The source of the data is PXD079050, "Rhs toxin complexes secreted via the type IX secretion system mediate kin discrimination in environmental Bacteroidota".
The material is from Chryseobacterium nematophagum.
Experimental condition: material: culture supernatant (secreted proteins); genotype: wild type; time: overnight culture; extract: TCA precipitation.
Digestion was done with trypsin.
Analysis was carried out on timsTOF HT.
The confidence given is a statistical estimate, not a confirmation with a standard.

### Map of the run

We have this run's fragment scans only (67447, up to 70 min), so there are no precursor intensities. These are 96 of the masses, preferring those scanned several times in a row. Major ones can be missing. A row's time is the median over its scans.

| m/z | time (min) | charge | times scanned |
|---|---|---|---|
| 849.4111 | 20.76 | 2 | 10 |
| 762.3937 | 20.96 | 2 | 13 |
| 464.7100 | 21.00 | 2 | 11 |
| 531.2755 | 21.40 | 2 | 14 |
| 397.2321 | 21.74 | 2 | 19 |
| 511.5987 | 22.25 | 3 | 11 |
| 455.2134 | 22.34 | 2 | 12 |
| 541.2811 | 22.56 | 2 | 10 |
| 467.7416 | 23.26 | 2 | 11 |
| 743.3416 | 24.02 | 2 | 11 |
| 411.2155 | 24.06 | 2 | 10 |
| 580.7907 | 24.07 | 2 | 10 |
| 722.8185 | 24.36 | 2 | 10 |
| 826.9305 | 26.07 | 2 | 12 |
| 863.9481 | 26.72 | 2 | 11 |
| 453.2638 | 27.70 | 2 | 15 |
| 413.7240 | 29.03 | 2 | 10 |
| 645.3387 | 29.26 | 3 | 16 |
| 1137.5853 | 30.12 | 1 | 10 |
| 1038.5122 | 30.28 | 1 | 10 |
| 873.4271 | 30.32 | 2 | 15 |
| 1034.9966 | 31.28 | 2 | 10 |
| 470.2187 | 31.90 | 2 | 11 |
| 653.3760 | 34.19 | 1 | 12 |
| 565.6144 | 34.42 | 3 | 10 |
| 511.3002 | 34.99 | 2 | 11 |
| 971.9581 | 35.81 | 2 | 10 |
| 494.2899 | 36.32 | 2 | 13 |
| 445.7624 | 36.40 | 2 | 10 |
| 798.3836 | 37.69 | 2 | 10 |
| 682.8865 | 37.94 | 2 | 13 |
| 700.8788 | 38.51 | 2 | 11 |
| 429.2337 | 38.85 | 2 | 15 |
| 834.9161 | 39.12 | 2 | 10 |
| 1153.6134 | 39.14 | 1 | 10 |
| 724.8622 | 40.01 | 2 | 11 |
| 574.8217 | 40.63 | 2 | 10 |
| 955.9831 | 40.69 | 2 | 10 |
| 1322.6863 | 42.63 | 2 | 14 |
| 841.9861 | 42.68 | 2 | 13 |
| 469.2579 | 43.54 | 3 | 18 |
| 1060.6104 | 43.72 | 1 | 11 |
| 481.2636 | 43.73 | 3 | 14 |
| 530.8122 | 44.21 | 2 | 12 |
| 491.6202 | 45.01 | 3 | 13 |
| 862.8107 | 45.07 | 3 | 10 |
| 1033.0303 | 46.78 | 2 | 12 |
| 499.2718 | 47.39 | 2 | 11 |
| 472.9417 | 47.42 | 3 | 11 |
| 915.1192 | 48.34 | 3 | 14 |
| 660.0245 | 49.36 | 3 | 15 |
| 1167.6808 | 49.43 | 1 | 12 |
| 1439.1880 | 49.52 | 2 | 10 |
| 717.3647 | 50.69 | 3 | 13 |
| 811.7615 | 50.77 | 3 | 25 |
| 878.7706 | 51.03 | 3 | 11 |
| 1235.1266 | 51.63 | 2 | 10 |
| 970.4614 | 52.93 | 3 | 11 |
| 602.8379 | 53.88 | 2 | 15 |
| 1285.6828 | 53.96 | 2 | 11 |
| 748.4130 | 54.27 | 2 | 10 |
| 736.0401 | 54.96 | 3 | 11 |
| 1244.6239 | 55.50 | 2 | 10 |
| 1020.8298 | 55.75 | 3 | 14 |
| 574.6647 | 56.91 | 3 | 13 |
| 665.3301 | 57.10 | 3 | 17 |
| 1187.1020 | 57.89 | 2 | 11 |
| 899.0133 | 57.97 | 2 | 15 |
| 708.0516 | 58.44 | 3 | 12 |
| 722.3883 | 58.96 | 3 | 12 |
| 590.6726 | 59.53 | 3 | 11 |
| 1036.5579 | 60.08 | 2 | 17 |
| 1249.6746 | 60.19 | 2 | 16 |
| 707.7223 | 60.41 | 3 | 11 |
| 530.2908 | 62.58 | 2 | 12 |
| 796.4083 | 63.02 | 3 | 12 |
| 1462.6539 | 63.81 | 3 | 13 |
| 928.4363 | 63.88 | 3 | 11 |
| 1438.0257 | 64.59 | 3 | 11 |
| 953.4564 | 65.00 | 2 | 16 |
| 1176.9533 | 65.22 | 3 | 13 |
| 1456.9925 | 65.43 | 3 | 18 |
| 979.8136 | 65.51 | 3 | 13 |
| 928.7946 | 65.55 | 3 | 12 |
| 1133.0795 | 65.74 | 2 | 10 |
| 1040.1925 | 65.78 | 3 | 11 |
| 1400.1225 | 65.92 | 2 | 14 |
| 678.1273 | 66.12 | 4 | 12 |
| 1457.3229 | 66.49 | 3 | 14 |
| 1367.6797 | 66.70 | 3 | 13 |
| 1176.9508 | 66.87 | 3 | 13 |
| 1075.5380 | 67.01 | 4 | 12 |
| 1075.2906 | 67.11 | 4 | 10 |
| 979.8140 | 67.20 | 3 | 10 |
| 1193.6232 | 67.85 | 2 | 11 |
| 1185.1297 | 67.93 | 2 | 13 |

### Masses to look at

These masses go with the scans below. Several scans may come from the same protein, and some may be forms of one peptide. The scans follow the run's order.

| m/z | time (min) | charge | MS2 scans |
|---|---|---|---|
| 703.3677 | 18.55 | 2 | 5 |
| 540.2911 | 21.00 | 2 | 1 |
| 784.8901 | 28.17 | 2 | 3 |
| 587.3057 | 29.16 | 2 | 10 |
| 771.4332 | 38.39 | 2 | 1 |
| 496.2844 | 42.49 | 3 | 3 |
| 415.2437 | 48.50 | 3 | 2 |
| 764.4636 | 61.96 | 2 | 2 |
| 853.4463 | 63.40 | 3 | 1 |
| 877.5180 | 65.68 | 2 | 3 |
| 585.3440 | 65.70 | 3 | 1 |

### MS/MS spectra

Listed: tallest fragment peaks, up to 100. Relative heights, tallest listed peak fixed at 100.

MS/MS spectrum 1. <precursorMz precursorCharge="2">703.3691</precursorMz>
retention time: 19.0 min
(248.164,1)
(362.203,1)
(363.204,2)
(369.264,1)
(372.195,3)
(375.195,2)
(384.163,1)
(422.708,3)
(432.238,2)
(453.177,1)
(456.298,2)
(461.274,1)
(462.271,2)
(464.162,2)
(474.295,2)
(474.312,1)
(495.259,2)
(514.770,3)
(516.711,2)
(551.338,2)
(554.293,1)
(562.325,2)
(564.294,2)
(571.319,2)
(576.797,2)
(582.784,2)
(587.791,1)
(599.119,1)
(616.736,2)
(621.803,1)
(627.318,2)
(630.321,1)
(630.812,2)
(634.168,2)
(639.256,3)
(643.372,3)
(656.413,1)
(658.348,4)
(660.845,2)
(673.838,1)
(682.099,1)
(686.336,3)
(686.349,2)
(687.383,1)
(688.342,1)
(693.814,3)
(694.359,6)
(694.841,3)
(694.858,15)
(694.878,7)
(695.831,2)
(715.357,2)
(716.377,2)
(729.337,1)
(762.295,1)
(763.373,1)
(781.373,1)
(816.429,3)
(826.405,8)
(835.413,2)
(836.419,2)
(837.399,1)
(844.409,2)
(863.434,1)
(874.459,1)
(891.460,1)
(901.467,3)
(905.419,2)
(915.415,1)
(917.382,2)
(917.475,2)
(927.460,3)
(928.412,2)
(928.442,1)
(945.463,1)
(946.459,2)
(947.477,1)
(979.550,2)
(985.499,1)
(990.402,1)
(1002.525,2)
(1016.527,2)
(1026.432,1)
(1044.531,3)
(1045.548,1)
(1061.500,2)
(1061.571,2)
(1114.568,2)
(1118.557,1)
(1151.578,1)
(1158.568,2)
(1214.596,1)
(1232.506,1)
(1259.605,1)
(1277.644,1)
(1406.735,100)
Annotated peaks: none
Proposed peptide: not identified

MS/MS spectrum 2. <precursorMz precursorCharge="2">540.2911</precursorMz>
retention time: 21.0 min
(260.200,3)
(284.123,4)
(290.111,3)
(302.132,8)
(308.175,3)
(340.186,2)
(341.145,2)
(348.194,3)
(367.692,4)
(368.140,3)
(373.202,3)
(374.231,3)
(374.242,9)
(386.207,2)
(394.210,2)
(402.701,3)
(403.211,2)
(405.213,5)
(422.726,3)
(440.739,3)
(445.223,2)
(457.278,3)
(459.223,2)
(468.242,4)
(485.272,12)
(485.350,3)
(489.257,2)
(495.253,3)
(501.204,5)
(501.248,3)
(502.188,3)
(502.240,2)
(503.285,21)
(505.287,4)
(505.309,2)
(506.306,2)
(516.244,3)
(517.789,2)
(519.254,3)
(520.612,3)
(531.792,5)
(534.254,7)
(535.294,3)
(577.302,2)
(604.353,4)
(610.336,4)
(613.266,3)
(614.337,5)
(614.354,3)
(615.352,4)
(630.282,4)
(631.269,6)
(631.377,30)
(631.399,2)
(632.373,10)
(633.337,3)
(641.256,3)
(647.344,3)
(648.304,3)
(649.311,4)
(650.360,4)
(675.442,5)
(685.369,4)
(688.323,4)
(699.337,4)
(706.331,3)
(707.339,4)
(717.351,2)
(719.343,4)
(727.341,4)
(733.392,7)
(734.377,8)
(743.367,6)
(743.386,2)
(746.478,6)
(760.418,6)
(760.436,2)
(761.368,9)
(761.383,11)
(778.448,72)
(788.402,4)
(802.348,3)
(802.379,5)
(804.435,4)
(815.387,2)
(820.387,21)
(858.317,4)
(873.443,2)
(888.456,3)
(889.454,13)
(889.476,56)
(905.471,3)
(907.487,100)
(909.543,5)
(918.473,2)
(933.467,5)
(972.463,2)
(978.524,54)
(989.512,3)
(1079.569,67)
Annotated peaks: 260.200 y2, 284.123 b3-H2O, 302.132 b3, 374.242 y3, 405.213 int. EFK, 485.272 y4-H2O, 503.285 y4, 519.254 int. FKEN, 534.254 int. EFKE, 577.302 b5, 614.354 y5-NH3, 631.377 y5, 688.323 b6-H2O, 706.331 b6, 760.436 y6-H2O, 778.448 y6, 802.379 b7-H2O, 820.387 b7, 889.476 y7-H2O, 905.471 a8, 907.487 y7, 933.467 b8, 978.524 y8, 1079.569 precursor
Proposed peptide: TAEFKENIK
Est. probability: 99%
Source protein: Protein translocase subunit SecA (secA, A0A3M7TCD5)

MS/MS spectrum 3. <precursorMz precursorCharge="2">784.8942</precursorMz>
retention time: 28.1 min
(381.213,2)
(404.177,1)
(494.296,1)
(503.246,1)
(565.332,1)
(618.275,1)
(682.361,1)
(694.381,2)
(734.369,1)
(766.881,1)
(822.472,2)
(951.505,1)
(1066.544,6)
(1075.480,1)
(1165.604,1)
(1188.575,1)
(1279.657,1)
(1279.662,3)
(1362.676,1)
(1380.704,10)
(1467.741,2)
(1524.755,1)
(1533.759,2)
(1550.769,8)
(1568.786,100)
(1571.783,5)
Annotated peaks: 381.213 y3, 404.177 b4, 494.296 y4, 503.246 b5, 565.332 y5, 618.275 b6, 694.381 y6, 734.369 y13^2, 822.472 y7, 951.505 y8, 1066.544 y9, 1075.480 b10, 1165.604 y10, 1188.575 b11, 1279.657 y11, 1362.676 y12-H2O, 1380.704 y12, 1467.741 y13, 1568.786 precursor
Proposed peptide: TSTNVDEKEALFSK
Est. probability: 99%
Source protein: Protein translocase subunit SecA (secA, A0A3M7TCD5)

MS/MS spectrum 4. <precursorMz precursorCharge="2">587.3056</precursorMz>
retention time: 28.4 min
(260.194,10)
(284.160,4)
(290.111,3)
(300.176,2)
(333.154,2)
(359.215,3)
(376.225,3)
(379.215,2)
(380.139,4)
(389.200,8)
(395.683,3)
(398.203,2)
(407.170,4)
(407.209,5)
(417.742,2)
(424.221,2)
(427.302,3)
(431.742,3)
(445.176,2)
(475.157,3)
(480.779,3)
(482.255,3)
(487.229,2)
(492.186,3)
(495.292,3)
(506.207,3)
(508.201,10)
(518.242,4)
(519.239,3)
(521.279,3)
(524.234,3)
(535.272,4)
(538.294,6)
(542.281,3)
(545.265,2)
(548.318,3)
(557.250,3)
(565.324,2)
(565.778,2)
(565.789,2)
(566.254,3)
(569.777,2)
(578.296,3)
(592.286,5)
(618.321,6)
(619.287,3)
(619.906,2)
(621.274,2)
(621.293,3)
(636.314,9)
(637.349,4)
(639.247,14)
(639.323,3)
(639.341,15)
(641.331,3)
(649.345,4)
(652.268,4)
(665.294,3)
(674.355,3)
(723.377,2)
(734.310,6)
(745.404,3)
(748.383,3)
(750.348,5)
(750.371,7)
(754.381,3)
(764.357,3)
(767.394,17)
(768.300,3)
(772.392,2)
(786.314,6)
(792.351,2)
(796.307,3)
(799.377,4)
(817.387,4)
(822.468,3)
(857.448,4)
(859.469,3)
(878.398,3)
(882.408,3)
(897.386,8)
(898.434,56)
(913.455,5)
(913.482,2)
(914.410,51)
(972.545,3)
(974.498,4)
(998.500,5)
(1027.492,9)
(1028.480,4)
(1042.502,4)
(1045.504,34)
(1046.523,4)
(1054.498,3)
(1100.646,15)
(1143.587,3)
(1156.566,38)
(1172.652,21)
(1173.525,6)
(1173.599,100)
Annotated peaks: 260.194 y2, 379.215 a3, 389.200 b3-H2O, 407.209 b3, 508.201 int. QTYD, 518.242 b4-NH3, 535.272 b4, 538.294 y4, 578.296 precursor-H2O^2, 619.287 b5-NH3, 636.314 b5, 639.341 y5, 750.371 y6-NH3, 767.394 y6, 799.377 b6, 897.386 b7-NH3, 898.434 y7, 914.410 b7, 1027.492 b8, 1028.480 y8-NH3, 1045.504 y8, 1173.599 precursor
Proposed peptide: KFMQTYDIK
Est. probability: 99%
Source protein: Phosphoribosylamine--glycine ligase (purD, A0A3M7LCL0)

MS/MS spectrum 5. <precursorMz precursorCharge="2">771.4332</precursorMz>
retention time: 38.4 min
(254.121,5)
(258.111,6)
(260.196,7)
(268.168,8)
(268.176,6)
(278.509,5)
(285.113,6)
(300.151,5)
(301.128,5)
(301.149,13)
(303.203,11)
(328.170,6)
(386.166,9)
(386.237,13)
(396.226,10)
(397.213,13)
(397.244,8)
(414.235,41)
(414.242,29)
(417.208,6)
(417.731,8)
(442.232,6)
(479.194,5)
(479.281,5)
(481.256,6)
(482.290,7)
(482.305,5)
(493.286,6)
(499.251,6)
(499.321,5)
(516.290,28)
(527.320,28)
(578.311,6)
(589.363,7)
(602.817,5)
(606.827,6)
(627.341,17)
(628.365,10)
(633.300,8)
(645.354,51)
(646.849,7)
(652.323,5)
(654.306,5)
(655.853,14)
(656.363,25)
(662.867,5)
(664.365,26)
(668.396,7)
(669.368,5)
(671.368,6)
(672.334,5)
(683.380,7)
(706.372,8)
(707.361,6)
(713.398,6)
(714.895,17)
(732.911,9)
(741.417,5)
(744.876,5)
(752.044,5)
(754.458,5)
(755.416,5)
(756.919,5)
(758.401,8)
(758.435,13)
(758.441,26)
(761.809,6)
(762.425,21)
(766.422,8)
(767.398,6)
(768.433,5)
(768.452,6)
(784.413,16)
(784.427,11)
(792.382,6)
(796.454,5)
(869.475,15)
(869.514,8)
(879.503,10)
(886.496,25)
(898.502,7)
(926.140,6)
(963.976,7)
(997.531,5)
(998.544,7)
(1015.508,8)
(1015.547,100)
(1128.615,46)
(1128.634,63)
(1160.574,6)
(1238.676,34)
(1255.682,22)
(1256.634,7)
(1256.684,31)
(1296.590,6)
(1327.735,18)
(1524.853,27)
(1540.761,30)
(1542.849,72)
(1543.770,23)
Annotated peaks: 258.111 int. EQ, 260.196 y2, 268.168 b3-H2O, 301.149 int. TAQ, 386.166 int. QEQ, 386.237 a4, 396.226 b4-H2O, 397.213 b4-NH3, 414.235 b4, 442.232 int. AQIE, 499.251 int. QIEQ, 499.321 a5, 527.320 b5, 627.341 y5-H2O, 628.365 a6, 645.354 y5, 655.853 y11-NH3^2, 656.363 b6, 664.365 y11^2, 706.372 y12-NH3^2, 714.895 y12^2, 741.417 y6-NH3, 758.441 y6, 762.425 precursor-H2O^2, 766.422 b7-H2O, 767.398 b7-NH3, 784.413 b7, 869.475 y7-NH3, 879.503 b8-H2O, 886.496 y7, 997.531 y8-H2O, 1015.547 y8, 1128.634 y9, 1238.676 y10-H2O, 1256.684 y10, 1327.735 y11
Proposed peptide: ITAQIEQIQEQIK
Est. probability: 99%
Source protein: Protein translocase subunit SecA (secA, A0A3M7TCD5)

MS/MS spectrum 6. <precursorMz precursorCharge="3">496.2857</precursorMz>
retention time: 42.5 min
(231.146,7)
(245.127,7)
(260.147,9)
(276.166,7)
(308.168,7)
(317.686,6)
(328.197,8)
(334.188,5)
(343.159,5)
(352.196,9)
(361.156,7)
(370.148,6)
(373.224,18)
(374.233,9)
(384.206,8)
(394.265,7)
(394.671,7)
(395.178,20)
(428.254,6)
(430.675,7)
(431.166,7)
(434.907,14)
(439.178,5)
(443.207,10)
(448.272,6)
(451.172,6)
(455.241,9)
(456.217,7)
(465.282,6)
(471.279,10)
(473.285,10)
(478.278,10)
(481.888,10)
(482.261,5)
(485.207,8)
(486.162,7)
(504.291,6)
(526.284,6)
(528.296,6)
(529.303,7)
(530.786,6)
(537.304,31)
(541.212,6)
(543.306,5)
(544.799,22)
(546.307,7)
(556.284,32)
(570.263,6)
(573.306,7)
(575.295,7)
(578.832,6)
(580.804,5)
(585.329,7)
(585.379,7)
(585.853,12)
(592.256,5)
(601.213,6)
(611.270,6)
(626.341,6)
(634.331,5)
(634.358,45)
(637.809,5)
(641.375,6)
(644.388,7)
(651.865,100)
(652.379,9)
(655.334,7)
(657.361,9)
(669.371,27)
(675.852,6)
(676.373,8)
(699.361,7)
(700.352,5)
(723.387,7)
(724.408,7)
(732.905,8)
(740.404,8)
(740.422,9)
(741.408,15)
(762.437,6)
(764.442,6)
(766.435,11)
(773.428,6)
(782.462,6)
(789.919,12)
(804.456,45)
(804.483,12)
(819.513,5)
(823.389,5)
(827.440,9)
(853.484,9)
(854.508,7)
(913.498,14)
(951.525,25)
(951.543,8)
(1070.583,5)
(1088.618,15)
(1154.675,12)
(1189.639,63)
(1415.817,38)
Annotated peaks: 317.686 y5^2, 334.188 int. LTH-H2O, 352.196 int. LTH, 373.224 int. PFK, 443.207 int. THFG, 455.241 int. HFGL, 465.282 int. LLTH, 537.304 y4, 544.799 y9^2, 634.358 y5, 651.865 y11^2, 740.404 b7, 804.456 y7, 853.484 b8, 951.525 y8, 1189.639 y10, 1415.817 y12
Proposed peptide: ALLTHFGLPFKKN[Deamidated]
Est. probability: 98%
Source protein: Large ribosomal subunit protein uL5 (rplE, A0A3M7TB94)

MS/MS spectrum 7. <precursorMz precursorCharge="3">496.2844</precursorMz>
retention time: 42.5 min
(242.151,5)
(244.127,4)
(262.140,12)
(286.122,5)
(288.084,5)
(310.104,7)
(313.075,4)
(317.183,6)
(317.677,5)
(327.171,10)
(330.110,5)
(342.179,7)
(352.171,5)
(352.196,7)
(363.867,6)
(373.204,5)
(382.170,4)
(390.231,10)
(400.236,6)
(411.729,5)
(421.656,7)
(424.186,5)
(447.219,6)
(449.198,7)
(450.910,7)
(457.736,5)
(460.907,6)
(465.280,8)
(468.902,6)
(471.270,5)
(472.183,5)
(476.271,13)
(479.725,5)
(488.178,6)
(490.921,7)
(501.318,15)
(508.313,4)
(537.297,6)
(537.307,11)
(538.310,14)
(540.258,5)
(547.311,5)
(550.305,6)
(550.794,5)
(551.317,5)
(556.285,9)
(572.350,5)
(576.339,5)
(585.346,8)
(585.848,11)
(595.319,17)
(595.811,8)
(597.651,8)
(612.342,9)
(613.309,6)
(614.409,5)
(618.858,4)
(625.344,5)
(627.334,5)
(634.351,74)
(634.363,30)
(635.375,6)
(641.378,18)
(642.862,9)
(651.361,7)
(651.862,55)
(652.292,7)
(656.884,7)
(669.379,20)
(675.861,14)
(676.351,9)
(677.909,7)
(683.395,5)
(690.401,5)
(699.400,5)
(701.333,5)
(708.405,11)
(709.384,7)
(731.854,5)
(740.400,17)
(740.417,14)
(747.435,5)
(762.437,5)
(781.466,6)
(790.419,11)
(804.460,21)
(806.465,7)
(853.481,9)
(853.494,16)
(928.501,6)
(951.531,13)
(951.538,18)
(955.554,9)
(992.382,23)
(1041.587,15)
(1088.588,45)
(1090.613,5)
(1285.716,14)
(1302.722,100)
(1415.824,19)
The same precursor as scan 6 and at about the same time. The peaks in common include that scan's b8, y4, y5, y5^2, y7, y8, y11^2 and y12.
Annotated peaks: 262.140 y2, 317.677 y5^2, 352.196 int. LTH, 373.204 y3-NH3, 390.231 y3, 465.280 int. LLTH, 476.271 y8^2, 501.318 int. PFKK, 537.307 y4, 595.319 y10^2, 634.351 y5, 642.862 y11-H2O^2, 651.862 y11^2, 683.395 b6, 699.400 y12-H2O^2, 708.405 y12^2, 740.417 b7, 747.435 y6, 804.460 y7, 853.494 b8, 951.531 y8, 1088.588 y9, 1285.716 y11-NH3, 1302.722 y11, 1415.824 y12
Proposed peptide: ALLTHFGLPFKKN[Deamidated]
Est. probability: 99%
Source protein: Large ribosomal subunit protein uL5 (rplE, A0A3M7TB94)

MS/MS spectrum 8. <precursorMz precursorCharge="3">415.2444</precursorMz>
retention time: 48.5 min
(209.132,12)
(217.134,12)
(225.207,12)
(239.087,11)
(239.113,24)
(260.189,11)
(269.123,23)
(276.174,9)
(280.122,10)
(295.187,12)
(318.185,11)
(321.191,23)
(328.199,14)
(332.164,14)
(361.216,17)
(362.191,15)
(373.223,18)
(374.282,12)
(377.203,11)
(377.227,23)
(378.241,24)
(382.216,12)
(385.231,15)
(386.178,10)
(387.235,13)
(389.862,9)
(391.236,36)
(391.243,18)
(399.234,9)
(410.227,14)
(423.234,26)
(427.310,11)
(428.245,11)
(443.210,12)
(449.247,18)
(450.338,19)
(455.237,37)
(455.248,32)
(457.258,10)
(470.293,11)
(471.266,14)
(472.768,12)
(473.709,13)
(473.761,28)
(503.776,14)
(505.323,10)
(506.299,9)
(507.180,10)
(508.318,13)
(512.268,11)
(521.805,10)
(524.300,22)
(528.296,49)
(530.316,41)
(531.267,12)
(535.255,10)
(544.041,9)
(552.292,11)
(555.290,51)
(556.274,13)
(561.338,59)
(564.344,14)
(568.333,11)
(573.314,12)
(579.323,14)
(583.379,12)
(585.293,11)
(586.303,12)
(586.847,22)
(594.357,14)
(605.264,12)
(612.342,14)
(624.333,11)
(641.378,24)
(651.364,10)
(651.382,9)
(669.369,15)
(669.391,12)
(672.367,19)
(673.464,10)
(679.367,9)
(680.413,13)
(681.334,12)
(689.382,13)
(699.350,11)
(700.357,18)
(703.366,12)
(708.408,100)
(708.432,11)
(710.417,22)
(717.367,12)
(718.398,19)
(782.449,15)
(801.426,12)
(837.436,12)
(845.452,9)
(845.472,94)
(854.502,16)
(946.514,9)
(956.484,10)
Relative to scan 7, the neutral mass is about 243.12 Da lighter. Shifted by that mass, divided by the ion's charge: scan 7's y5 to 391.236 (y3 here), y7 to 561.338 (y5 here), y8 to 708.408 (y6 here), y9 to 845.472 (y7 here), y10^2 to 473.761 (y8^2 here).
Annotated peaks: 373.223 y3-H2O, 391.236 y3, 423.234 y7^2, 455.237 int. HFGL, 473.761 y8^2, 561.338 y5, 586.847 y10^2, 708.408 y6, 845.472 y7, 946.514 y8
Proposed peptide: ALLTHFGLPFK
Est. probability: 99%
Source protein: Large ribosomal subunit protein uL5 (rplE, A0A3M7TB94)

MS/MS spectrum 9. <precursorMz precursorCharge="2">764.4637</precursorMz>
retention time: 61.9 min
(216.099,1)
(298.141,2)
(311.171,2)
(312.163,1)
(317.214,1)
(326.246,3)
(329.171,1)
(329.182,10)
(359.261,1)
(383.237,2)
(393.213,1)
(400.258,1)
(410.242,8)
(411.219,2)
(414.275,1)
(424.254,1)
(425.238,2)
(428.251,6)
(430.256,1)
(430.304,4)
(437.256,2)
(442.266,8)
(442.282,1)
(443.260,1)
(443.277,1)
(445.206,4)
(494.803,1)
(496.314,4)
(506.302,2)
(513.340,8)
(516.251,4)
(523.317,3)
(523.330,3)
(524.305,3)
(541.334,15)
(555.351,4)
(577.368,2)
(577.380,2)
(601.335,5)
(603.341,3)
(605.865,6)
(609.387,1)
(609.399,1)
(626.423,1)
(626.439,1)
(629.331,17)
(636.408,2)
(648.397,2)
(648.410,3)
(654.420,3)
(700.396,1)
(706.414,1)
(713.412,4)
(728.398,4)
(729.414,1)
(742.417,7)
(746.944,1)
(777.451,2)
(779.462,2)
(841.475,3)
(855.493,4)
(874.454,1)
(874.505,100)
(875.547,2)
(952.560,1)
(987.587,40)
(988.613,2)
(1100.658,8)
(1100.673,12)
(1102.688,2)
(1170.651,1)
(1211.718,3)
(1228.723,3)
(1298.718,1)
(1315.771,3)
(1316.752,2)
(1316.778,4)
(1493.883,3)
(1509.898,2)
Annotated peaks: 216.099 int. SQ, 298.141 int. PEA, 311.171 int. LSQ-H2O, 329.182 int. LSQ, 359.261 y3, 400.258 a4, 410.242 b4-H2O, 411.219 b4-NH3, 428.251 b4, 430.304 y4, 442.266 int. LSQI, 445.206 int. PEAF, 513.340 a5, 523.330 b5-H2O, 524.305 b5-NH3, 541.334 b5, 577.368 y5, 605.865 y11-H2O^2, 626.423 a6, 629.331 int. PEAFAL, 636.408 b6-H2O, 648.410 y6, 654.420 b6, 706.414 y13-NH3^2, 777.451 y7, 874.505 y8, 987.587 y9, 1100.673 y10, 1211.718 y11-NH3, 1228.723 y11, 1315.771 y12, 1316.778 y12 isotope
Proposed peptide: VLSQILPEAFALVK
Est. probability: 99%
Source protein: Protein translocase subunit SecA (secA, A0A3M7TCD5)

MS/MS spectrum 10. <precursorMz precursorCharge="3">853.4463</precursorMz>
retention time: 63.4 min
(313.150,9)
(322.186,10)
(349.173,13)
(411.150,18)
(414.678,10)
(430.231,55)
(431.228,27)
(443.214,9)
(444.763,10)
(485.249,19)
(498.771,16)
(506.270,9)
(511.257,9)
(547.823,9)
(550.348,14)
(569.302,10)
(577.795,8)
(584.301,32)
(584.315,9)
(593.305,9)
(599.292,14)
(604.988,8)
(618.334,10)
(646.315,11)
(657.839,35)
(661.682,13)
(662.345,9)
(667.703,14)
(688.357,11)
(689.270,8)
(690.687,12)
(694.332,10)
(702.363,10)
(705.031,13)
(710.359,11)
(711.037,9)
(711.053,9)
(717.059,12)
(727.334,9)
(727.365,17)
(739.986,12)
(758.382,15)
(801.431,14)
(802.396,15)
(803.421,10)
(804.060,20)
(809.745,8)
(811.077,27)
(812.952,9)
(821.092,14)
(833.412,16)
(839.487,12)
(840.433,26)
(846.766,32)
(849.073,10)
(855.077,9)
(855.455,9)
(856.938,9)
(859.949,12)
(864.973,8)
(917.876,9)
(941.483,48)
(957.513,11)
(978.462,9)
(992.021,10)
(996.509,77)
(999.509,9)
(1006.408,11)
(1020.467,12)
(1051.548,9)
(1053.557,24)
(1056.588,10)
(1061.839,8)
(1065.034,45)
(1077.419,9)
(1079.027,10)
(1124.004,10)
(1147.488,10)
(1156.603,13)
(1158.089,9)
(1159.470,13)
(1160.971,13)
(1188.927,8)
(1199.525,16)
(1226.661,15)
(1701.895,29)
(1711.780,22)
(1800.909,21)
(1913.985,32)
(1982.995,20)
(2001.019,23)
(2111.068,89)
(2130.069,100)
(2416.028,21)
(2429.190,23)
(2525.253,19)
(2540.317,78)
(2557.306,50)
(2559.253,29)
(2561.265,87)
Annotated peaks: 322.186 y2, 485.249 y3, 569.302 y9-H2O^2, 584.301 b11-H2O^2, 593.305 b11^2, 599.292 y4, 657.839 b12-H2O^2, 702.363 b13^2, 840.433 y6, 855.455 b8, 859.949 b16^2, 941.483 y7, 1226.661 y10
Proposed peptide: ENVKIEAATQTFATITLQNYFR
Est. probability: 90%
Source protein: Protein translocase subunit SecA (secA, A0A3M7TCD5)

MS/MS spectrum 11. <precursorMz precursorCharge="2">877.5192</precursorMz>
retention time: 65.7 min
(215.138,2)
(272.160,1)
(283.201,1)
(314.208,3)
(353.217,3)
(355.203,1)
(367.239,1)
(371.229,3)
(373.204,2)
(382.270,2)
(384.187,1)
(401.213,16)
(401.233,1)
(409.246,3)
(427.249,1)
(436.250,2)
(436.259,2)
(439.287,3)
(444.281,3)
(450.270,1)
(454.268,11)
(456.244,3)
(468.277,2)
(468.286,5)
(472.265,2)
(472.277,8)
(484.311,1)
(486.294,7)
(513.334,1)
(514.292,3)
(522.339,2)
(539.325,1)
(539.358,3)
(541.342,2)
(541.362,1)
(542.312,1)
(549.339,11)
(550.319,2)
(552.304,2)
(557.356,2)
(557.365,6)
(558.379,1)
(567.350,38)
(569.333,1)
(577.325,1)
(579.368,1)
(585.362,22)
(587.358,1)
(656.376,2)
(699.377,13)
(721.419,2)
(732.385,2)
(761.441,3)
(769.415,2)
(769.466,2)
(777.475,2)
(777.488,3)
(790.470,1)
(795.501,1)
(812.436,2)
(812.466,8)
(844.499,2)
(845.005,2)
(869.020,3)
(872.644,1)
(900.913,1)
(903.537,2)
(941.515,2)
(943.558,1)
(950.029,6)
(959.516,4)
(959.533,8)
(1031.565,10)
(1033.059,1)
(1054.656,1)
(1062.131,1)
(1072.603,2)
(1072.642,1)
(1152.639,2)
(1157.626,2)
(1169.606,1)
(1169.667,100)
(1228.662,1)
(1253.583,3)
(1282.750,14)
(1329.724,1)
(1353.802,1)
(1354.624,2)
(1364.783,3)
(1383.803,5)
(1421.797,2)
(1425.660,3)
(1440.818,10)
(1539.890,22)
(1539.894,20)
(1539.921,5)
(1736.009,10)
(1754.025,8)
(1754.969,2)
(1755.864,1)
Annotated peaks: 215.138 b2, 272.160 int. GTL, 314.208 b3, 353.217 b4-H2O, 371.229 b4, 384.187 y3-NH3, 401.213 y3, 444.281 a5, 454.268 b5-H2O, 472.277 b5, 514.292 y4, 557.365 a6, 567.350 b6-H2O, 585.362 b6, 656.376 int. PIFLNA, 699.377 y6, 761.441 y14-H2O^2, 777.488 b8-H2O, 795.501 b8, 812.466 y7, 941.515 y8-H2O, 959.533 y8, 1072.603 y9, 1152.639 y10-NH3, 1169.667 y10, 1282.750 y11, 1353.802 b13, 1383.803 y12, 1440.818 y13, 1539.890 y14, 1754.025 precursor
Proposed peptide: TLVGTLPIFLNALPER
Est. probability: 99%
Source protein: Protein translocase subunit SecA (secA, A0A3M7TCD5)

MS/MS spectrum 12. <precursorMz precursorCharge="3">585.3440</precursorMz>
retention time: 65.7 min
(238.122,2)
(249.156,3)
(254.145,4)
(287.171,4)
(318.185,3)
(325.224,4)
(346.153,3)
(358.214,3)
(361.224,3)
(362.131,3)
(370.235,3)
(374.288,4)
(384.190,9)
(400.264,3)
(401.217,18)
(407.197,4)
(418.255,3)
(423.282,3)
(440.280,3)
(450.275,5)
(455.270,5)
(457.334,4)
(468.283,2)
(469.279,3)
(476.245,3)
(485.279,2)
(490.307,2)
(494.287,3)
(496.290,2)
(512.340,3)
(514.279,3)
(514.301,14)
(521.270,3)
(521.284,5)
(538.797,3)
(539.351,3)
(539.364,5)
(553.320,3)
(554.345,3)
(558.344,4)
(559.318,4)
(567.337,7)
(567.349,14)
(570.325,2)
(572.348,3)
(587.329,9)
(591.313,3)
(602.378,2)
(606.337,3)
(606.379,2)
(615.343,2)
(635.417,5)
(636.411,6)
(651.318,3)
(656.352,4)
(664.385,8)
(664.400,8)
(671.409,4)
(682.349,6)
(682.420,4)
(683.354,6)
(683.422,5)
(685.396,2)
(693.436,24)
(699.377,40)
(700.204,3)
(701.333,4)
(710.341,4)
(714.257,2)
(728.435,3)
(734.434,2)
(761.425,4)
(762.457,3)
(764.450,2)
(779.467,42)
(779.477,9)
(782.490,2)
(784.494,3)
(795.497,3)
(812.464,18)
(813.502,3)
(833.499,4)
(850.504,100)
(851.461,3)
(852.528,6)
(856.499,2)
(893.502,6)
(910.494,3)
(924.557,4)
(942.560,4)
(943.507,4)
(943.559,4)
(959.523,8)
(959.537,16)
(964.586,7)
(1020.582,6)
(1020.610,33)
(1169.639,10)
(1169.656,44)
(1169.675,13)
The same neutral mass as scan 11, at another charge and at about the same time. The peaks in common include scan 11's b8, y3, y4, y6, y7 and y8.
Annotated peaks: 358.214 int. PIF, 384.190 y3-NH3, 401.217 y3, 496.290 y4-H2O, 514.301 y4, 567.349 b6-H2O, 664.400 b7-H2O, 682.349 y6-NH3, 682.420 b7, 699.377 y6, 795.497 b8, 812.464 y7, 924.557 b9-H2O, 942.560 b9, 943.559 b9 isotope, 959.537 y8, 1169.675 b11
Proposed peptide: TLVGTLPIFLNALPER
Est. probability: 90%
Source protein: Protein translocase subunit SecA (secA, A0A3M7TCD5)
Likely also present: FGIASGVYLLK (2+, m/z 584.34): 635.417 y5, 779.467 y7, 850.504 y8, 1020.610 y10

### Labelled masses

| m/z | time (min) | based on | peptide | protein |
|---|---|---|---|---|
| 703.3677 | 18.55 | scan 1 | unknown | - |
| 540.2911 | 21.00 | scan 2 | TAEFKENIK | secA |
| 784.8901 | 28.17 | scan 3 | TSTNVDEKEALFSK | secA |
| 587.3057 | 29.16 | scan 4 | KFMQTYDIK | purD |
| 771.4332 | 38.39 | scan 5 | ITAQIEQIQEQIK | secA |
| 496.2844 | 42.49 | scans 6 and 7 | ALLTHFGLPFKKN[Deamidated] | rplE |
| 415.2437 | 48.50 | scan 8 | ALLTHFGLPFK | rplE |
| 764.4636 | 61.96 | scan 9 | VLSQILPEAFALVK | secA |
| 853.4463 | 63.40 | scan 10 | ENVKIEAATQTFATITLQNYFR | secA |
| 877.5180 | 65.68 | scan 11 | TLVGTLPIFLNALPER | secA |
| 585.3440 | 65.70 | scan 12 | TLVGTLPIFLNALPER | secA |

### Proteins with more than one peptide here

- Scans 2, 3, 5, 9, 10, 11 and 12: 6 peptides of Protein translocase subunit SecA (secA, A0A3M7TCD5). These scans cover residues 49-57, 63-89, 104-117, 200-215 and 543-564 of its 1024 residues.
- Scans 6, 7 and 8: 2 peptides of Large ribosomal subunit protein uL5 (rplE, A0A3M7TB94). These scans cover residues 171-183 of its 183 residues.